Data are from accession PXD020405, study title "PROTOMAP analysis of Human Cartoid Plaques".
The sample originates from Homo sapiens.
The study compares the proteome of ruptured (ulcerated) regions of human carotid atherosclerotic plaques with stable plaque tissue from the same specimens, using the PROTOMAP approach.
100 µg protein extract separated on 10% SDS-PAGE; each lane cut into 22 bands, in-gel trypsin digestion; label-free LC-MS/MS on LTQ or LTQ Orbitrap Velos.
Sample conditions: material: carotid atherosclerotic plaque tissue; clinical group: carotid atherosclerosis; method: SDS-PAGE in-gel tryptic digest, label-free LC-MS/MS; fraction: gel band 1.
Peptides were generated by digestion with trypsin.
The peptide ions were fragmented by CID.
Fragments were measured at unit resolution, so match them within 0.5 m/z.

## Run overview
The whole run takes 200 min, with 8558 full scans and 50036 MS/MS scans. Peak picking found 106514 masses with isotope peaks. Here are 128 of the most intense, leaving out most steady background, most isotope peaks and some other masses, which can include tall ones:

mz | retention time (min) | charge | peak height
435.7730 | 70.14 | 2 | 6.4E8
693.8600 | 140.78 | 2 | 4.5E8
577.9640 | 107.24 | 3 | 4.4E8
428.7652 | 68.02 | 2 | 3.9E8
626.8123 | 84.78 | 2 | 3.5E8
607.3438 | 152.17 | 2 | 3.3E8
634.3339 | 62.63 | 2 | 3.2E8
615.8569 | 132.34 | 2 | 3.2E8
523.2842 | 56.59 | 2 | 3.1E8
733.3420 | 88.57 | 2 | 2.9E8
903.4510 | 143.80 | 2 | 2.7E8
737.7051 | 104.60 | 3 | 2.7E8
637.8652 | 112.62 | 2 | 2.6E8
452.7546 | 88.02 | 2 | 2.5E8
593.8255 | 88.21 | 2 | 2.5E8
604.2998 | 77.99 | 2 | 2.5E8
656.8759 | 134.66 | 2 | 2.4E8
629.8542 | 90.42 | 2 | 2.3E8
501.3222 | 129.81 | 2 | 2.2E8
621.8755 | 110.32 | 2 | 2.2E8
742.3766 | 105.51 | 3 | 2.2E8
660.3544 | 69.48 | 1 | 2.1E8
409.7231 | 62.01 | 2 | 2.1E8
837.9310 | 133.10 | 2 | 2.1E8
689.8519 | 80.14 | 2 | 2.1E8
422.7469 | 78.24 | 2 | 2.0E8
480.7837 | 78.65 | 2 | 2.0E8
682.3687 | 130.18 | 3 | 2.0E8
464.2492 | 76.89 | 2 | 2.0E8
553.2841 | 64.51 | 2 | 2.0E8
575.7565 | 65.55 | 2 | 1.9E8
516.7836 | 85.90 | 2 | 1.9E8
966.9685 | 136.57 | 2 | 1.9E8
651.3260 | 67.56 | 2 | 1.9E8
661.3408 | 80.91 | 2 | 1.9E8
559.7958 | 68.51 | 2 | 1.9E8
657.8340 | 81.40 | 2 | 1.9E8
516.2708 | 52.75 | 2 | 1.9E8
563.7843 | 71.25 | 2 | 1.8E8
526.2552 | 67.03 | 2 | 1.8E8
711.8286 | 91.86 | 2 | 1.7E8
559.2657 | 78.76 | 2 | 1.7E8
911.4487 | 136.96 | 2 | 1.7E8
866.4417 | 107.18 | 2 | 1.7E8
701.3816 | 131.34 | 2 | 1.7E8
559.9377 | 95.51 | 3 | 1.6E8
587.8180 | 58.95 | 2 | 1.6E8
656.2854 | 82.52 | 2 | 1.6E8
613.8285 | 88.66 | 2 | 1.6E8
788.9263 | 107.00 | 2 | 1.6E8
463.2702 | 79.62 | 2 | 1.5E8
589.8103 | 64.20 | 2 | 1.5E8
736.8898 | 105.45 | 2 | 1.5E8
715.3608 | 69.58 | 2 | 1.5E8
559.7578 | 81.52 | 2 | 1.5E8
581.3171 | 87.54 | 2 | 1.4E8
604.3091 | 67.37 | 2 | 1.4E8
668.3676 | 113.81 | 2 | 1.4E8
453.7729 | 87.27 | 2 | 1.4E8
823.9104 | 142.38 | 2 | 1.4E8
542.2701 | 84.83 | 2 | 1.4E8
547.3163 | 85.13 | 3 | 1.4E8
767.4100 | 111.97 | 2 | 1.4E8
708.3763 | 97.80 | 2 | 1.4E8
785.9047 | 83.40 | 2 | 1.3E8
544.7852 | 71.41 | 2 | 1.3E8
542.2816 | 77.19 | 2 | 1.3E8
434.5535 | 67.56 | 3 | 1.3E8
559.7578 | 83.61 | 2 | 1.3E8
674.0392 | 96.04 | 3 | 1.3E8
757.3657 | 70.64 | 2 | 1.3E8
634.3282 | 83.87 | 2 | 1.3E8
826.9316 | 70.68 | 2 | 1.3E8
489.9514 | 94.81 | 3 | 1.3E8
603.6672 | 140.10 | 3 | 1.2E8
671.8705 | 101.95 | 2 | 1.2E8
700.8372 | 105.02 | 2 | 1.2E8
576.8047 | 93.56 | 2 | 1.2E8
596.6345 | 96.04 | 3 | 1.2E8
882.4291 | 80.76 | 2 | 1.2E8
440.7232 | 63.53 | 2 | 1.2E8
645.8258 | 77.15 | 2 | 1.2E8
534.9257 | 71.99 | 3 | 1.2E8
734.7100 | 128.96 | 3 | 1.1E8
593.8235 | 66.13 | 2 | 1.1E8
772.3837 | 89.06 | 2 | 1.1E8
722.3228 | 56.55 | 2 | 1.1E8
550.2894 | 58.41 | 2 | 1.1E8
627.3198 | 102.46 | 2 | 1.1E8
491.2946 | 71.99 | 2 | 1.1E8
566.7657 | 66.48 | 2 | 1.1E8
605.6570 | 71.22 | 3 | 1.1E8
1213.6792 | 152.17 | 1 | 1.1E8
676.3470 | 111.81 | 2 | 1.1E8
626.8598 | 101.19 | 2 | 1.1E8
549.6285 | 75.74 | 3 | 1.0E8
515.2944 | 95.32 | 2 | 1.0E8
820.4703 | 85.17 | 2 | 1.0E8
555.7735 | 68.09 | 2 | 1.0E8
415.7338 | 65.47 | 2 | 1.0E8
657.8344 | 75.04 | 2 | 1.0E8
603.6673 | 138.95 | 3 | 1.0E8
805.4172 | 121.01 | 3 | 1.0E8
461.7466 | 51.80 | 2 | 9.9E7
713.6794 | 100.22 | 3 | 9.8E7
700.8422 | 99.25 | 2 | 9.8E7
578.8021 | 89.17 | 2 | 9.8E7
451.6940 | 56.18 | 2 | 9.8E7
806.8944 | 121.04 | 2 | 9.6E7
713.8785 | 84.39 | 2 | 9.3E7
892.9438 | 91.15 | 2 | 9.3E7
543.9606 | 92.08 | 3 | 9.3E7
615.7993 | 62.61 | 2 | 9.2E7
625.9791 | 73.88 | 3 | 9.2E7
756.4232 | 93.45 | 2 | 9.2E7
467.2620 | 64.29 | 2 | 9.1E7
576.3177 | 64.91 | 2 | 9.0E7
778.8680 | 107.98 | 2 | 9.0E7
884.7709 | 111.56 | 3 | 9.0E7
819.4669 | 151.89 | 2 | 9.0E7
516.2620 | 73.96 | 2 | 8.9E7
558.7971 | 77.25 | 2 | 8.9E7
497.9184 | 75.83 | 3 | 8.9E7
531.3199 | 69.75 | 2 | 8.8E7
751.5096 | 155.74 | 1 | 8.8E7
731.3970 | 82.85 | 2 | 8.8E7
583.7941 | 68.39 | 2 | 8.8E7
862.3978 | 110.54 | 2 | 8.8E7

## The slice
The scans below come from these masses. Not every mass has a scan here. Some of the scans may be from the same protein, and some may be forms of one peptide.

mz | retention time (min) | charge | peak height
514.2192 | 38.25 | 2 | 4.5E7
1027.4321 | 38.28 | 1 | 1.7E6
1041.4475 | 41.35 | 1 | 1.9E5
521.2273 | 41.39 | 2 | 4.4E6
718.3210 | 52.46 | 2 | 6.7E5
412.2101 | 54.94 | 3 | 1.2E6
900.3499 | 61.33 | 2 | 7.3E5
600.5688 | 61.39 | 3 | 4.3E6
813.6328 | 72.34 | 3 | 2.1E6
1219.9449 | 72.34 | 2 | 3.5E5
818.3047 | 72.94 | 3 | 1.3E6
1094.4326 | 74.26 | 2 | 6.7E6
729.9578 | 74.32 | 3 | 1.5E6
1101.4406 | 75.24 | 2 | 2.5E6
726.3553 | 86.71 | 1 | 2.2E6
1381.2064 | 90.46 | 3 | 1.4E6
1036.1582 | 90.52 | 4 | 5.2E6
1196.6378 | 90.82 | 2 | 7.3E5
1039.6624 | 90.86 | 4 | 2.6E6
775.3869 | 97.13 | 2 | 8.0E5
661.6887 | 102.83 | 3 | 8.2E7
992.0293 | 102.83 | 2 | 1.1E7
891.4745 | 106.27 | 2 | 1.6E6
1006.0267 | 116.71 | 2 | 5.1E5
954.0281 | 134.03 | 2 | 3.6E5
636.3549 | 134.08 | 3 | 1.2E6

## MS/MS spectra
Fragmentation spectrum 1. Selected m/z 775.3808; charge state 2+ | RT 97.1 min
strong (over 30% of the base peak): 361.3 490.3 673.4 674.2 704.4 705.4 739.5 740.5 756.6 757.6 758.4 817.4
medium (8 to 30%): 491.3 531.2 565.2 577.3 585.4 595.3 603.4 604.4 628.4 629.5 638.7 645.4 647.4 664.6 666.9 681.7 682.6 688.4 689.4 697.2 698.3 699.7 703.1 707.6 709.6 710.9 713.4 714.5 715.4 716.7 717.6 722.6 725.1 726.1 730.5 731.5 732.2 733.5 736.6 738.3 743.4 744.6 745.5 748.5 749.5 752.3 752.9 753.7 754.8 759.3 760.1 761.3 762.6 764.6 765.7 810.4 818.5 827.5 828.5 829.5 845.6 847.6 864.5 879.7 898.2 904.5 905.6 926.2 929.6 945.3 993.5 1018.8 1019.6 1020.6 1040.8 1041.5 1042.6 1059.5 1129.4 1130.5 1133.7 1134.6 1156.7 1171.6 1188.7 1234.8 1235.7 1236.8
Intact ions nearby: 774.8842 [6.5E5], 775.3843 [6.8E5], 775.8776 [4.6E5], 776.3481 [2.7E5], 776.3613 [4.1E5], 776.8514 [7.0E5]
Assigned peaks:
361.3 y2 +WR
490.3 y3 +E
603.4 y4 +L
704.4 y5 +T
817.4 y6 +I
904.5 y7 +S
1133.7 y9 +DN
1234.8 y10 +T
531.2 b5
1059.5 b10
1188.7 b11 +E
1041.5 b10-H2O
1171.6 b11-NH3
491.3 y3 M+1
604.4 y4 M+1
705.4 y5 M+1
818.5 y6 M+1
905.6 y7 M+1
Possible sequences: {"VSQTDNSITLEWR via the M+1 peak": "more likely than not, 80%", "VSQTDN[+0.9840]SITLEWR": "less likely, 5%"}
Source protein: Tenascin (TNC, P24821)

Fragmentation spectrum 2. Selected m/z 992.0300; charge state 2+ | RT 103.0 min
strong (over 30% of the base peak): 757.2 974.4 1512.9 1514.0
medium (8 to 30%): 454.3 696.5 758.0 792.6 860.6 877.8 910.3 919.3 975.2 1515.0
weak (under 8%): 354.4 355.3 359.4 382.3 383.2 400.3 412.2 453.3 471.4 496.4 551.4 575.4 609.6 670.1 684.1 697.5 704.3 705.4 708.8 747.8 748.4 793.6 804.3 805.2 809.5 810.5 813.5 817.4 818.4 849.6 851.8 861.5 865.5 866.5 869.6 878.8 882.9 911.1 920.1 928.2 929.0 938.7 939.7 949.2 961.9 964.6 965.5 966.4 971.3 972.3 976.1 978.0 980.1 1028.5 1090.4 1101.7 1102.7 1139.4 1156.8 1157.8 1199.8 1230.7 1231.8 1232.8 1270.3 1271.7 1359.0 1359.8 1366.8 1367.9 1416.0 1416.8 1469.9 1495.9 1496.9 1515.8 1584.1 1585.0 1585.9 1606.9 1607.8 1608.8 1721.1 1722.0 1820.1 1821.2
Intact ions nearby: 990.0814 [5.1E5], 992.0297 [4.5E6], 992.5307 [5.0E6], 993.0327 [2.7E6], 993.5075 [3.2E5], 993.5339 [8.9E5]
Assigned peaks:
359.4 y3 +IVK
496.4 y4 +H
609.6 y5 +L
696.5 y6 +S
809.5 y7 +I
938.7 y8 +E
1101.7 y9 +Y
1230.7 y10 +E
1359.0 y11 +Q
1416.0 y12 +G
1512.9 y13 +P
757.2 y13²⁺
1584.1 y14 +A
877.8 y16²⁺ +GL
928.2 y17²⁺ +T
471.4 b5
1495.9 y13-NH3
383.2 b4-NH3
453.3 b5-H2O
454.3 b5-NH3
865.5 b9-NH3
1469.9 b14-H2O
1607.8 b15-NH3
860.6 b16-H2O²⁺
1820.1 b17-NH3
910.3 b17-H2O²⁺
792.6 y7-NH3 or y14²⁺
919.3 b17²⁺ or y17-H2O²⁺
697.5 y6 M+1
810.5 y7 M+1
939.7 y8 M+1
1102.7 y9 M+1
1231.8 y10 M+1
1359.8 y11 M+1
1416.8 y12 M+1
1496.9 y13-NH3 M+1
1514.0 y13 M+1
1585.0 y14 M+1
1608.8 b15-NH3 M+1
1821.2 b17-NH3 M+1
Possible sequences: {"QTGLAPGQEYEISLHIVK": "almost certain, 99%"}
Source protein: Tenascin (TNC, P24821)

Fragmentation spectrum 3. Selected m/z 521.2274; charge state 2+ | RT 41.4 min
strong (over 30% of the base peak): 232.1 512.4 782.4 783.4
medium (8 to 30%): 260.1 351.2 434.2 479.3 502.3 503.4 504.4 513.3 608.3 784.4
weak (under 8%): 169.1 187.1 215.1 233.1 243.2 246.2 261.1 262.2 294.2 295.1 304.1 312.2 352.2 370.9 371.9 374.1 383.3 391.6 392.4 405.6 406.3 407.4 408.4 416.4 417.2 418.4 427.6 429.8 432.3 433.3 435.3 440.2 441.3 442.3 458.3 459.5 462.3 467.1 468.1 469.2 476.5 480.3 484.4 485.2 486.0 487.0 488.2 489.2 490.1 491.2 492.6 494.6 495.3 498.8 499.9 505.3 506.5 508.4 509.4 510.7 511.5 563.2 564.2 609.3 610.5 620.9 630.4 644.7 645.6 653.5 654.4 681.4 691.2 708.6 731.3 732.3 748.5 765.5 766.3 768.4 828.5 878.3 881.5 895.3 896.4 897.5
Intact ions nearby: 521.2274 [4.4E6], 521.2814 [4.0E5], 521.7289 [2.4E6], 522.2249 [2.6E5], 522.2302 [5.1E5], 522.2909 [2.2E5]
Assigned peaks:
294.2 y2 +FK
351.2 y3 +G
479.3 y4 +Q
608.3 y5 +E
782.4 y6 +C[+71.0371]
441.3 y7²⁺ +V
260.1 b2 +C[+57.0215]V
434.2 b3 +C[+71.0371]
563.2 b4 +E
691.2 b5 +Q
895.3 b7 +GF
462.3 y4-NH3
731.3 b6-NH3
878.3 b7-NH3
232.1 a2
512.4 precursor-H2O²⁺
352.2 y3 M+1
435.3 b3 M+1
480.3 y4 M+1
564.2 b4 M+1
609.3 y5 M+1
732.3 b6-NH3 M+1
783.4 y6 M+1
896.4 b7 M+1
Possible sequences: {"C[+57.0215]VC[+71.0371]EQGFK": "highly likely, 90%"}
Source protein: Tenascin (TNC, P24821)

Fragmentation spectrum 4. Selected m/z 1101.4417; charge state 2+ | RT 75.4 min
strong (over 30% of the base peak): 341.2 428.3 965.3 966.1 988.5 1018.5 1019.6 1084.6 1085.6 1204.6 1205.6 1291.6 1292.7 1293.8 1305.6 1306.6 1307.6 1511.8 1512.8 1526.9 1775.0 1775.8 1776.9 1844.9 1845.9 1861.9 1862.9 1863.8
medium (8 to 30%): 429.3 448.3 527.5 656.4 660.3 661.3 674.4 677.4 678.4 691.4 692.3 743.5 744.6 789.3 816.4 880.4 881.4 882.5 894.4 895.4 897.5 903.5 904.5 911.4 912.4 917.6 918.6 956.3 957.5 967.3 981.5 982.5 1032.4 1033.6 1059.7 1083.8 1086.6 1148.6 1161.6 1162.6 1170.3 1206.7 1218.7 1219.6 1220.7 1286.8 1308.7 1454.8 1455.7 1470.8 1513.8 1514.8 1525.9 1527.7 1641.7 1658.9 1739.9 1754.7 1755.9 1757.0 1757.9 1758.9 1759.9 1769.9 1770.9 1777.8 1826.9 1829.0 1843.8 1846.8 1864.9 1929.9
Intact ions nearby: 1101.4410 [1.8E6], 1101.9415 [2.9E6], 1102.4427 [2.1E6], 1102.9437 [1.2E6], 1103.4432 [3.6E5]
Assigned peaks: -
Possible sequences: unassigned

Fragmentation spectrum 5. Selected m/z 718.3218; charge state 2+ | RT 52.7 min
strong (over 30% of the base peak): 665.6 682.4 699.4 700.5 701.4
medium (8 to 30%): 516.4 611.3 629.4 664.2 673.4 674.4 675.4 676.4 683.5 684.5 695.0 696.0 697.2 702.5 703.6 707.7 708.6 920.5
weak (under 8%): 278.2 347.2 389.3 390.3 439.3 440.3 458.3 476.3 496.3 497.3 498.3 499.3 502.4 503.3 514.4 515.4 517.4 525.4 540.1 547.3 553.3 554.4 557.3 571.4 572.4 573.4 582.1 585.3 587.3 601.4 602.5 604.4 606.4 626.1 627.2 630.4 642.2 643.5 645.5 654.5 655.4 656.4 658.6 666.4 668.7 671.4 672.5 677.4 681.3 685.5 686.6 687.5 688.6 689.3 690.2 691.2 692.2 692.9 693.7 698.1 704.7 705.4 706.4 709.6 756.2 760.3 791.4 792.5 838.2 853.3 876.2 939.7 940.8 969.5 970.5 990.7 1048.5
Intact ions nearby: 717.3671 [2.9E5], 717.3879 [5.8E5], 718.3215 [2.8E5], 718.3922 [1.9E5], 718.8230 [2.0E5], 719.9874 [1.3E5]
Assigned peaks:
547.3 y5
676.4 y6 +E
791.4 y7 +D
920.5 y8 +E
1048.5 y9 +K
516.4 b4
760.3 b6 +ED
498.3 b4-H2O
517.4 b4 M+1
677.4 y6 M+1
792.5 y7 M+1
Possible sequences: {"[+27.9949]-NMNKEDEGEITK": "less likely, 35%"}
Source protein: Tenascin (TNC, P24821), if the peptide is right

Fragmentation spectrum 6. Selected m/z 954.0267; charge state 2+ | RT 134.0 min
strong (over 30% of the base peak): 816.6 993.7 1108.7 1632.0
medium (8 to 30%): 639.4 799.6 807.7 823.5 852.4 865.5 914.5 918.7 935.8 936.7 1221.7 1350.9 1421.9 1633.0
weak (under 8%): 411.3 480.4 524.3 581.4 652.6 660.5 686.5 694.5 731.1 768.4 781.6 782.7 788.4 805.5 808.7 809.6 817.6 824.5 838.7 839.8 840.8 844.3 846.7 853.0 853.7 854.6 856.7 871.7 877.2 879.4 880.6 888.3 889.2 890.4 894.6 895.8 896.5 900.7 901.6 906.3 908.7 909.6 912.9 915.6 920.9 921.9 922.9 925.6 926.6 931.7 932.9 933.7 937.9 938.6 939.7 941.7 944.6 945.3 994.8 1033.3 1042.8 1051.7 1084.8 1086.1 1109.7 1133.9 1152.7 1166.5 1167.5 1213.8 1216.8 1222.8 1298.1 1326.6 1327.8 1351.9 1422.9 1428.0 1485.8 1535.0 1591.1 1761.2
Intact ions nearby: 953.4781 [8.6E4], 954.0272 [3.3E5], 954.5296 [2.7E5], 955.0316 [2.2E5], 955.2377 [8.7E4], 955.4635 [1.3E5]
Assigned peaks:
480.4 y4
581.4 y5 +T
694.5 y6 +L
823.5 y7 +E
993.7 y9 +GI
1108.7 y10 +D
1221.7 y11 +I
1350.9 y12 +E
1421.9 y13 +A
1535.0 y14 +L
1632.0 y15 +P
816.6 y15²⁺
686.5 b6
799.6 b7 +I
914.5 b8 +D
1084.8 b10 +GI
1213.8 b11 +E
1428.0 b13 +LT
807.7 y15-H2O²⁺
781.6 b7-H2O
782.7 b7-NH3
896.5 b8-H2O
824.5 y7 M+1
915.6 b8 M+1
994.8 y9 M+1
1109.7 y10 M+1
1222.8 y11 M+1
1351.9 y12 M+1
1422.9 y13 M+1
1633.0 y15 M+1
Possible sequences: {"FKPLAEIDGIELTYGIK": "almost certain, 99%"}
Source protein: Tenascin (TNC, P24821)

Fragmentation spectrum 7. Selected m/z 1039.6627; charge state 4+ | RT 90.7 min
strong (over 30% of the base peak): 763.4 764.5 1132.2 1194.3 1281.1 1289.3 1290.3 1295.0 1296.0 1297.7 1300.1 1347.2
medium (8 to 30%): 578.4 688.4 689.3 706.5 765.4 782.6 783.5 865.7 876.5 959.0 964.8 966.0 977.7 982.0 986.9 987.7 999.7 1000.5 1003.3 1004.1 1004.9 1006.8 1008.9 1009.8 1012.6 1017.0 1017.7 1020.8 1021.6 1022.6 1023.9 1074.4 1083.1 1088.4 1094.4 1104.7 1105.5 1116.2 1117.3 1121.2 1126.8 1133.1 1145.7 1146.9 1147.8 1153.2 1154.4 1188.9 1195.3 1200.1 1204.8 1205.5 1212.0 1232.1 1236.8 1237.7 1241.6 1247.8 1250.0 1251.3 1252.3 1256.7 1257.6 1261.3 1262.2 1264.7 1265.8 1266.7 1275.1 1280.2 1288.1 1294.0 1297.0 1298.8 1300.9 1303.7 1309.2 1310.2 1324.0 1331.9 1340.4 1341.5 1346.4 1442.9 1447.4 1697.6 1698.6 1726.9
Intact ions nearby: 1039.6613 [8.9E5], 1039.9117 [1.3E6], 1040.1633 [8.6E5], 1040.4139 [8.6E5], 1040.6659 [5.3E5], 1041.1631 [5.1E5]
Assigned peaks:
578.4 y5
706.5 y6 +Q
763.4 y7 +G
876.5 y8 +L
1264.7 y11 +C[+57.0215]NN
1204.8 y21²⁺
1289.3 y23²⁺ +GL
1132.2 b29³⁺
688.4 y6-H2O
1261.3 y22²⁺ or y33³⁺
764.5 y7 M+1
1265.8 y11 M+1
Possible sequences: {"C[+57.0215]VDGQC[+57.0215]IC[+71.0371]HEGFTGLDC[+57.0215]GQHSC[+57.0215]PSDC[+57.0215]NNLGQC[+57.0215]VSGR": "less likely, 30%"}
Source protein: Tenascin (TNC, P24821), if the peptide is right

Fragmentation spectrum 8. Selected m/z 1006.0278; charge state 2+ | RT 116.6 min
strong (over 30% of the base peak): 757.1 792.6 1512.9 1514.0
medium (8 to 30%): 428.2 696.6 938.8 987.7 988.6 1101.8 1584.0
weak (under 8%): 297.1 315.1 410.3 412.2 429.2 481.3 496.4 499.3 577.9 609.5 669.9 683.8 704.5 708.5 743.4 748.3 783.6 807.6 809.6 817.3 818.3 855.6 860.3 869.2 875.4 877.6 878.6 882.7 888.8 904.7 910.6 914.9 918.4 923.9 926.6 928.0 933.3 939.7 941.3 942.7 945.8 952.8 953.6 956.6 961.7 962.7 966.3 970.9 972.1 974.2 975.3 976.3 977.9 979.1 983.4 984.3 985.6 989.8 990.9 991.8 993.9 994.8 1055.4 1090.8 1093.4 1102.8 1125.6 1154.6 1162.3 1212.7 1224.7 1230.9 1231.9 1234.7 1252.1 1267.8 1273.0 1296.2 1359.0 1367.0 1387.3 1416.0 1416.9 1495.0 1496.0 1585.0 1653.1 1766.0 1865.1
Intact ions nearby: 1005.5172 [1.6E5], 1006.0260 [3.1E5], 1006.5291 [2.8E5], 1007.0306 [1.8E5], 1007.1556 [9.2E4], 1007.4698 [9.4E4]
Against scan 2, the neutral mass is about 28.00 Da heavier. Shared peaks include that scan's y7, y8, y9, y10, y12, y13, y13²⁺ and y14. Moved by the same mass: that scan's b5 to 499.3.
Assigned peaks:
496.4 y4
609.5 y5 +L
696.6 y6 +S
809.6 y7 +I
938.8 y8 +E
1101.8 y9 +Y
1230.9 y10 +E
1416.0 y12 +GQ
1512.9 y13 +P
757.1 y13²⁺
1584.0 y14 +A
792.6 y14²⁺
428.2 b4
499.3 b5 +A
910.6 b9
1653.1 b15
1766.0 b16 +I
1865.1 b17 +V
1212.7 y10-H2O
1495.0 y13-H2O
1496.0 y13-NH3
297.1 b3-H2O
410.3 b4-H2O
481.3 b5-H2O
429.2 b4 M+1
939.7 y8 M+1
1102.8 y9 M+1
1231.9 y10 M+1
1416.9 y12 M+1
1514.0 y13 M+1
1585.0 y14 M+1
Possible sequences: {"[+27.9949]-QTGLAPGQEYEISLHIVK": "highly likely, 90%"}
Source protein: Tenascin (TNC, P24821)

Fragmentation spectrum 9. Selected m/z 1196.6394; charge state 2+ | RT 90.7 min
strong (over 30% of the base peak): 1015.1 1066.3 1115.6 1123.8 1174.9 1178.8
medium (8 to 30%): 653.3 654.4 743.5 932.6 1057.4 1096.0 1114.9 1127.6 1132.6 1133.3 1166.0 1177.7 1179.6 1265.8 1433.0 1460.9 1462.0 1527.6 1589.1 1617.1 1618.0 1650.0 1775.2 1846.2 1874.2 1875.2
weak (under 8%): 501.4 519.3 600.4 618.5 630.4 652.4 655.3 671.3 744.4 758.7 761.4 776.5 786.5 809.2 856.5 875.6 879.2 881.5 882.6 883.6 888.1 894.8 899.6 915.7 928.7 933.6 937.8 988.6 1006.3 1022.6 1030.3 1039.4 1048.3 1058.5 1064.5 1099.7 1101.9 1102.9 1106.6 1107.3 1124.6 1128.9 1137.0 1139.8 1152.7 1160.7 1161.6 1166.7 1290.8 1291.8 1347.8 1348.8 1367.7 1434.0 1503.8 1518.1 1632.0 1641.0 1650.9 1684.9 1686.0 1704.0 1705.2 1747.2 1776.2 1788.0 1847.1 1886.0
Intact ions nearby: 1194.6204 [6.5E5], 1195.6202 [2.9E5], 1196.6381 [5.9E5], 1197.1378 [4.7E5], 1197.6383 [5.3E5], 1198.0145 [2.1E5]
Assigned peaks:
519.3 y4
618.5 y5 +V
776.5 y7 +SA
875.6 y8 +V
932.6 y9 +G
1265.8 y12 +YGI
1650.0 y16
1096.0 y21²⁺
743.5 b7
1127.6 b11
1290.8 b12 +Y
1347.8 b13 +G
1460.9 b14 +I
1518.1 b15 +G
1617.1 b16 +V
1704.0 b17 +S
1775.2 b18 +A
1874.2 b19 +V
1066.3 b21²⁺ +KE
1123.8 b22²⁺ +D
501.4 y4-H2O
915.7 y9-NH3
1632.0 y16-H2O
1788.0 y17-H2O
1433.0 a14
1589.1 a16
1846.2 a19
744.4 b7 M+1
933.6 y9 M+1
1291.8 b12 M+1
1348.8 b13 M+1
1462.0 b14 M+1
1618.0 b16 M+1
1650.9 y16 M+1
1705.2 b17 M+1
1776.2 b18 M+1
1875.2 b19 M+1
Possible sequences: {"TTLTGLRPGTEYGIGVSAVKEDK": "almost certain, 99%"}
Source protein: Tenascin (TNC, P24821)

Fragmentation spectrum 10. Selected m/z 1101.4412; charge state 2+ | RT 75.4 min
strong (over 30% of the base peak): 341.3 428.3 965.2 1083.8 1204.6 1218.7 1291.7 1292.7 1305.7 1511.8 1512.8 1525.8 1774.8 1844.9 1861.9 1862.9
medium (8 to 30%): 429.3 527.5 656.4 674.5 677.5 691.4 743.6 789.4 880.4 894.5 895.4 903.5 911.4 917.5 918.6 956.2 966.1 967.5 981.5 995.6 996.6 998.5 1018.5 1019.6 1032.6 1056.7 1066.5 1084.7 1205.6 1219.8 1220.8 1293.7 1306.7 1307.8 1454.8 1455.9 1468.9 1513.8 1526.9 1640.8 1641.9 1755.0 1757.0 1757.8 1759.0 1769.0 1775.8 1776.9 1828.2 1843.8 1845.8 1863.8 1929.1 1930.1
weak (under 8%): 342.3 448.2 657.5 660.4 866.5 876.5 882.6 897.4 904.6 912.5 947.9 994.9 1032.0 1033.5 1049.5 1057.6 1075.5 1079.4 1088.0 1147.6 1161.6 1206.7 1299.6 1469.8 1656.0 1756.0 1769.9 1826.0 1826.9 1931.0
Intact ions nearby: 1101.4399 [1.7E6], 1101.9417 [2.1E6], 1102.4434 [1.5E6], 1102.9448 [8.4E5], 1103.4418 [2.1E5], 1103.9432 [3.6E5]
Assigned peaks:
341.3 y3 +PPK
428.3 y4 +S
527.5 y5 +V
656.4 y6 +E
743.6 y7 +S
903.5 y8 +C[+57.0215]
1018.5 y9 +D
1147.6 y10 +E
1204.6 y11 +G
1291.7 y12 +S
1454.8 y13 +Y
1511.8 y14 +G
1769.0 y16 +NE[+14.0157]
965.2 y17²⁺ +C[+57.0215]
691.4 b5
911.4 b7 +GY
998.5 b8 +S
1299.6 b11 +GED
1774.8 b15
1861.9 b16 +S
674.5 b5-NH3
894.5 b7-NH3
981.5 b8-NH3
1843.8 b16-H2O
429.3 y4 M+1
895.4 b7-NH3 M+1
904.6 y8 M+1
912.5 b7 M+1
1019.6 y9 M+1
1205.6 y11 M+1
1292.7 y12 M+1
1455.9 y13 M+1
1512.8 y14 M+1
1769.9 y16 M+1
1775.8 b15 M+1
1862.9 b16 M+1
Possible sequences: {"C[+57.0215]IC[+57.0215]NE[+14.0157]GYSGEDC[+57.0215]SEVSPPK": "more likely than not, 65%", "C[+57.0215]IC[+57.0215]NEGYSGE[+14.0157]DC[+57.0215]SEVSPPK": "less likely, 10%"}
The doubt is over which residue is modified.
Source protein: Tenascin (TNC, P24821), if the peptide is right

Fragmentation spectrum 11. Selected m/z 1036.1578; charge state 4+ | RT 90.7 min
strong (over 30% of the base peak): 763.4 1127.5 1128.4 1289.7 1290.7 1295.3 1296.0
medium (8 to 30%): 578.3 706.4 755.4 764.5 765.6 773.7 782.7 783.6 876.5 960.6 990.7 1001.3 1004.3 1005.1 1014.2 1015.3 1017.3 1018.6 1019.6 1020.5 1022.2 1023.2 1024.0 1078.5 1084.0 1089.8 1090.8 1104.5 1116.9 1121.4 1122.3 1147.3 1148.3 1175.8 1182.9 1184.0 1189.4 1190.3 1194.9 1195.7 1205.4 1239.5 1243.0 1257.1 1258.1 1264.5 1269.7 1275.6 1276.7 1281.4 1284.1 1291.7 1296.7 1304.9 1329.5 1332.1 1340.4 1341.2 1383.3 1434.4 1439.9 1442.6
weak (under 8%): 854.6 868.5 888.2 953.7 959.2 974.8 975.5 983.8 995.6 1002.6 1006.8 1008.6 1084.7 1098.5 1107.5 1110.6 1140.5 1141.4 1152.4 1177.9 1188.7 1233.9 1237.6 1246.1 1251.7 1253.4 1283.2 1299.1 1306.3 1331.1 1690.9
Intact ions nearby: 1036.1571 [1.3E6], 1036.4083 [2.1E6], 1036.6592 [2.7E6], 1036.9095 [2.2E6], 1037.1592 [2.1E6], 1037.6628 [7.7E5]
Assigned peaks:
578.3 y5
706.4 y6 +Q
763.4 y7 +G
876.5 y8 +L
1104.5 y10 +NN
1264.5 y11 +C[+57.0215]
1147.3 y20²⁺
1289.7 y23²⁺ +GLD
1340.4 y24²⁺ +T
1237.6 y32³⁺
1295.3 y34³⁺ +DG
1439.9 b25²⁺
1127.5 b29³⁺
1331.1 y24-H2O²⁺
782.7 b13²⁺ or y14²⁺
764.5 y7 M+1
Possible sequences: {"C[+57.0215]VDGQC[+57.0215]IC[+57.0215]HEGFTGLDC[+57.0215]GQHSC[+57.0215]PSDC[+57.0215]NNLGQC[+57.0215]VSGR": "almost certain, 99%"}
Source protein: Tenascin (TNC, P24821)

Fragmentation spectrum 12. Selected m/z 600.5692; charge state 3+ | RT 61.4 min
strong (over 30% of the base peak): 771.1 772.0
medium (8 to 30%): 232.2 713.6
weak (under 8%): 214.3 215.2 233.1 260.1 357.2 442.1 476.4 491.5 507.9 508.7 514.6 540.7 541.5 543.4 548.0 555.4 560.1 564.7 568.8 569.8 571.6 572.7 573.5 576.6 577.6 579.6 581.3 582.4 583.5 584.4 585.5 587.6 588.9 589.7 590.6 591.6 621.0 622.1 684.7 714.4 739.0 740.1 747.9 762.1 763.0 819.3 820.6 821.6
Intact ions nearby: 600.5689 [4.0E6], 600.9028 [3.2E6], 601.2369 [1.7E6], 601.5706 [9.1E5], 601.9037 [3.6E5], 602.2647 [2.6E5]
Assigned peaks:
555.4 y5
684.7 y6 +E
491.5 y8²⁺ +C[+57.0215]H
621.0 y10²⁺ +C[+57.0215]V
713.6 y12²⁺ +GQ
771.1 y13²⁺ +N[+0.9840]
820.6 y14²⁺ +V
543.4 b5-NH3
232.2 a2
Possible sequences: {"C[+57.0215]VN[+0.9840]GQC[+57.0215]VC[+57.0215]HEGFM[+15.9949]GK": "highly likely, 85%", "C[+57.0215]VNGQ[+0.9840]C[+57.0215]VC[+57.0215]HEGFM[+15.9949]GK": "less likely, 10%"}
The doubt is over which residue is modified.
Source protein: Tenascin (TNC, P24821)

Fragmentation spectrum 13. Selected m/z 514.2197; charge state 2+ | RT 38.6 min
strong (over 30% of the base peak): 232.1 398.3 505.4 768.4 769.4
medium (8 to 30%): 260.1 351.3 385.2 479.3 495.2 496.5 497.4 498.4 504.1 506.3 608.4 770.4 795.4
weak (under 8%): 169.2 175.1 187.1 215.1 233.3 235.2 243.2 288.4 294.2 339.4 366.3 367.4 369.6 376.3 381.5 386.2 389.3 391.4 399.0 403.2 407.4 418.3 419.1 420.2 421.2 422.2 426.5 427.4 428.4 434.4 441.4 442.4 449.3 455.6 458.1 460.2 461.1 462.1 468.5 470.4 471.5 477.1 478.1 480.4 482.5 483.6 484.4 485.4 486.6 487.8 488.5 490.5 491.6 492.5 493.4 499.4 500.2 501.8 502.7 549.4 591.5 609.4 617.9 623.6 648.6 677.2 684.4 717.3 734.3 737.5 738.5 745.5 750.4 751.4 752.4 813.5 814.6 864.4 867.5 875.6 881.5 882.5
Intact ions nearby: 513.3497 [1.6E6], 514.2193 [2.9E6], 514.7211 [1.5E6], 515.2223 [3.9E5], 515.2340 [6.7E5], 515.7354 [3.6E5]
Relative to scan 3, the neutral mass is about 14.02 Da lighter. Shared peaks include scan 3's b2, y2, y3, y4 and y5. Moved by the same mass: scan 3's b3 to 420.2, b5 to 677.2, y6 to 768.4.
Assigned peaks:
294.2 y2 +FK
351.3 y3 +G
479.3 y4 +Q
608.4 y5 +E
768.4 y6 +C[+57.0215]
867.5 y7 +V
260.1 b2 +C[+57.0215]V
420.2 b3 +C[+57.0215]
677.2 b5 +EQ
734.3 b6 +G
750.4 y6-H2O
751.4 y6-NH3
864.4 b7-NH3
232.1 a2
505.4 precursor-H2O²⁺
421.2 b3 M+1
480.4 y4 M+1
609.4 y5 M+1
769.4 y6 M+1
Possible sequences: {"C[+57.0215]VC[+57.0215]EQGFK": "almost certain, 99%"}
Source protein: Tenascin (TNC, P24821)

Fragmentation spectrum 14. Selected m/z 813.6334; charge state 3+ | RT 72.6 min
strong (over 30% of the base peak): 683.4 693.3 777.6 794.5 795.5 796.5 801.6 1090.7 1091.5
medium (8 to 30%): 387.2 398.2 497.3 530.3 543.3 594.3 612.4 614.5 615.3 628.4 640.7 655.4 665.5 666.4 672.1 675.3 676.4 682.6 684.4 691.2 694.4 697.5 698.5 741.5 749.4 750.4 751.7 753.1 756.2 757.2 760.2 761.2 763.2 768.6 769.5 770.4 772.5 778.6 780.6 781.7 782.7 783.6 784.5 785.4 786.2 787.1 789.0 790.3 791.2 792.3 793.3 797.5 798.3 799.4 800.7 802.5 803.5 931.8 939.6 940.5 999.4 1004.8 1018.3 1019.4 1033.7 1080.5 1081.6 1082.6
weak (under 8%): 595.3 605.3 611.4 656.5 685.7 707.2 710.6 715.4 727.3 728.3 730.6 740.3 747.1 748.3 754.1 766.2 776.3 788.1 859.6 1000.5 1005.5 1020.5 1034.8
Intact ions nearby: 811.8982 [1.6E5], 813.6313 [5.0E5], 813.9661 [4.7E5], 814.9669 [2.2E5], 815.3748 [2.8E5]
Assigned peaks:
939.6 y15²⁺
1004.8 y16²⁺ +M
1033.7 y17²⁺ +G
1090.7 y18²⁺ +N
707.2 b12-H2O²⁺
Possible sequences: {"C[+57.0215]VNGMC[+57.0215]VC[+57.0215]DDGYTGEDC[+57.0215]RDR": "highly likely, 90%"}
Source protein: Tenascin (TNC, P24821)

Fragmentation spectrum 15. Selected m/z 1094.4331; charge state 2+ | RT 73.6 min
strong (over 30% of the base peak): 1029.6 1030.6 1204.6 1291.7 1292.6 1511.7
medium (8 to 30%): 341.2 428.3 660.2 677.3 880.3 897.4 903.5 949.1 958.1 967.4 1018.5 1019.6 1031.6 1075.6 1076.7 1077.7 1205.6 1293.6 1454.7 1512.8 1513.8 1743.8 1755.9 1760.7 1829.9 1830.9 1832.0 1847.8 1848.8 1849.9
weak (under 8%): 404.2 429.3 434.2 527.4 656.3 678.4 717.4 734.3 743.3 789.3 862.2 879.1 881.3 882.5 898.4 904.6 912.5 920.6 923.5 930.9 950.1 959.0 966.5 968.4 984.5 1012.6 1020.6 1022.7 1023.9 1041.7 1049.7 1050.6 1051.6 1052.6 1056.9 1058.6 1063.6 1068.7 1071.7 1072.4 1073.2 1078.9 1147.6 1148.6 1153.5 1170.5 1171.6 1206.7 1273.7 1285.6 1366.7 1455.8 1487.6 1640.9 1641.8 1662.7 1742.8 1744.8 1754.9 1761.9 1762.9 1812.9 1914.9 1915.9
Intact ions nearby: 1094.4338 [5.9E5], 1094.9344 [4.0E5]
Assigned peaks:
341.2 y3 +PPK
428.3 y4 +S
527.4 y5 +V
656.3 y6 +E
903.5 y8 +C[+57.0215]S
1018.5 y9 +D
1147.6 y10 +E
1204.6 y11 +G
1291.7 y12 +S
1454.7 y13 +Y
1511.7 y14 +G
1640.9 y15 +E
1754.9 y16 +N
1914.9 y17 +C[+57.0215]
958.1 y17²⁺
434.2 b3 +C[+57.0215]IC[+57.0215]
677.3 b5 +NE
734.3 b6 +G
897.4 b7 +Y
984.5 b8 +S
1170.5 b10 +GE
1285.6 b11 +D
1760.7 b15
1847.8 b16 +S
1273.7 y12-H2O
949.1 y17-H2O²⁺
660.2 b5-NH3
717.4 b6-NH3
880.3 b7-NH3
966.5 b8-H2O
967.4 b8-NH3
1153.5 b10-NH3
1742.8 b15-H2O
1829.9 b16-H2O
429.3 y4 M+1
678.4 b5 M+1
881.3 b7-NH3 M+1
898.4 b7 M+1
904.6 y8 M+1
968.4 b8-NH3 M+1
1019.6 y9 M+1
1148.6 y10 M+1
1171.6 b10 M+1
1205.6 y11 M+1
1292.6 y12 M+1
1455.8 y13 M+1
1512.8 y14 M+1
1641.8 y15 M+1
1755.9 y16 M+1
1761.9 b15 M+1
1830.9 b16-H2O M+1
1848.8 b16 M+1
1915.9 y17 M+1
Possible sequences: {"C[+57.0215]IC[+57.0215]NEGYSGEDC[+57.0215]SEVSPPK": "almost certain, 99%"}
Source protein: Tenascin (TNC, P24821)

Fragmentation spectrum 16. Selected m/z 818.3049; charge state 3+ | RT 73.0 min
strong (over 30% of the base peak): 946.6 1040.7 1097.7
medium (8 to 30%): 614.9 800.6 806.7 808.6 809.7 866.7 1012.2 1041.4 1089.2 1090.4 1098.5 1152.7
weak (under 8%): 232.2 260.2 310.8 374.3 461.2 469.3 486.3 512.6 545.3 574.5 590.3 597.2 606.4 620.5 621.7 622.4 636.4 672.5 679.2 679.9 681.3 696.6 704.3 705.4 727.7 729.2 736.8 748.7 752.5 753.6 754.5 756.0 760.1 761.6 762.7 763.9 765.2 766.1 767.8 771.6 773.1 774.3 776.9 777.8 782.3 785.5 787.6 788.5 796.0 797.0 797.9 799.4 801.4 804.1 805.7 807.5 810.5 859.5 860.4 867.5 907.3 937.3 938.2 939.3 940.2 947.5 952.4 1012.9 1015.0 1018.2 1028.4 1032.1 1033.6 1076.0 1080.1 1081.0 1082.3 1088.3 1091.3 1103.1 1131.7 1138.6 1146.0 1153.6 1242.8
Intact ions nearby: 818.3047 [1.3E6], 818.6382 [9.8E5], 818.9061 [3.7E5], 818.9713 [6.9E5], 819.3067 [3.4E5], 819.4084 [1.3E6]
Relative to scan 14, the neutral mass is about 14.01 Da heavier. Moved by the same mass, divided by the ion's charge: scan 14's y15²⁺ to 946.6, y16²⁺ to 1012.2, y17²⁺ to 1040.7, y18²⁺ to 1097.7.
Assigned peaks:
614.9 y10²⁺
672.5 y11²⁺ +D
859.5 y14²⁺ +VC[+57.0215]D
946.6 y15²⁺ +C[+71.0371]
1012.2 y16²⁺ +M
1040.7 y17²⁺ +G
1097.7 y18²⁺ +N
260.2 b2 +C[+57.0215]V
866.7 b15²⁺
704.3 y5-NH3
1089.2 y18-NH3²⁺
232.2 a2
Possible sequences: {"C[+57.0215]VNGMC[+71.0371]VC[+57.0215]DDGYTGEDC[+57.0215]RDR": "more likely than not, 75%"}
Source protein: Tenascin (TNC, P24821), if the peptide is right

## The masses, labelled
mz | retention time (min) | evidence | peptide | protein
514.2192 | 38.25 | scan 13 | C[+57.0215]VC[+57.0215]EQGFK | TNC
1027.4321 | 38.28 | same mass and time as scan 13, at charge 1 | C[+57.0215]VC[+57.0215]EQGFK | TNC
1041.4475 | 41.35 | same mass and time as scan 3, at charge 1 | C[+57.0215]VC[+71.0371]EQGFK | TNC
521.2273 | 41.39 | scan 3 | C[+57.0215]VC[+71.0371]EQGFK | TNC
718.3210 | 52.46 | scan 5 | [+27.9949]-NMNKEDEGEITK (only a guess) | TNC, if the peptide is right
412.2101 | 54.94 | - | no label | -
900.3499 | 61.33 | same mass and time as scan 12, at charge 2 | C[+57.0215]VN[+0.9840]GQC[+57.0215]VC[+57.0215]HEGFM[+15.9949]GK (site uncertain) | TNC
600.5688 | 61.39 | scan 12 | C[+57.0215]VN[+0.9840]GQC[+57.0215]VC[+57.0215]HEGFM[+15.9949]GK (site uncertain) | TNC
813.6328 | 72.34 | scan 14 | C[+57.0215]VNGMC[+57.0215]VC[+57.0215]DDGYTGEDC[+57.0215]RDR | TNC
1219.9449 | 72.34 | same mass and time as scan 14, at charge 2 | C[+57.0215]VNGMC[+57.0215]VC[+57.0215]DDGYTGEDC[+57.0215]RDR | TNC
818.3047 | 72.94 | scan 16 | C[+57.0215]VNGMC[+71.0371]VC[+57.0215]DDGYTGEDC[+57.0215]RDR (uncertain) | TNC, if the peptide is right
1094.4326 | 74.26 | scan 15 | C[+57.0215]IC[+57.0215]NEGYSGEDC[+57.0215]SEVSPPK | TNC
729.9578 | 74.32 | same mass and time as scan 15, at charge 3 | C[+57.0215]IC[+57.0215]NEGYSGEDC[+57.0215]SEVSPPK | TNC
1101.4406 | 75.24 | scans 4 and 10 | C[+57.0215]IC[+57.0215]NE[+14.0157]GYSGEDC[+57.0215]SEVSPPK (uncertain) | TNC, if the peptide is right
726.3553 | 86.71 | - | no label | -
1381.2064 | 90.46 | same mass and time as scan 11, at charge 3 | C[+57.0215]VDGQC[+57.0215]IC[+57.0215]HEGFTGLDC[+57.0215]GQHSC[+57.0215]PSDC[+57.0215]NNLGQC[+57.0215]VSGR | TNC
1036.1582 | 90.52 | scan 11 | C[+57.0215]VDGQC[+57.0215]IC[+57.0215]HEGFTGLDC[+57.0215]GQHSC[+57.0215]PSDC[+57.0215]NNLGQC[+57.0215]VSGR | TNC
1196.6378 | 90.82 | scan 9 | TTLTGLRPGTEYGIGVSAVKEDK | TNC
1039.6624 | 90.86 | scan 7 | C[+57.0215]VDGQC[+57.0215]IC[+71.0371]HEGFTGLDC[+57.0215]GQHSC[+57.0215]PSDC[+57.0215]NNLGQC[+57.0215]VSGR (only a guess) | TNC, if the peptide is right
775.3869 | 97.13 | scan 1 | VSQTDNSITLEWR via the M+1 peak (modification uncertain) | TNC
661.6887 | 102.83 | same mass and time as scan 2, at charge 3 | QTGLAPGQEYEISLHIVK | TNC
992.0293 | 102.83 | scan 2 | QTGLAPGQEYEISLHIVK | TNC
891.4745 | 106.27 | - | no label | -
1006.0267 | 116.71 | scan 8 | [+27.9949]-QTGLAPGQEYEISLHIVK | TNC
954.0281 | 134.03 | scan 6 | FKPLAEIDGIELTYGIK | TNC
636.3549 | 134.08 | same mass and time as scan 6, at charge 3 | FKPLAEIDGIELTYGIK | TNC

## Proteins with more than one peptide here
- Scans 1, 2, 3, 6, 8, 9, 11, 12, 13, 14 and 15: 9 peptides of Tenascin (TNC, P24821). These scans cover residues 454-461, 480-499, 542-556, 573-627, 770-787, 824-840, 902-914 and 950-972 of its 2201 residues. Scans 5, 7, 10 and 16 may belong here too.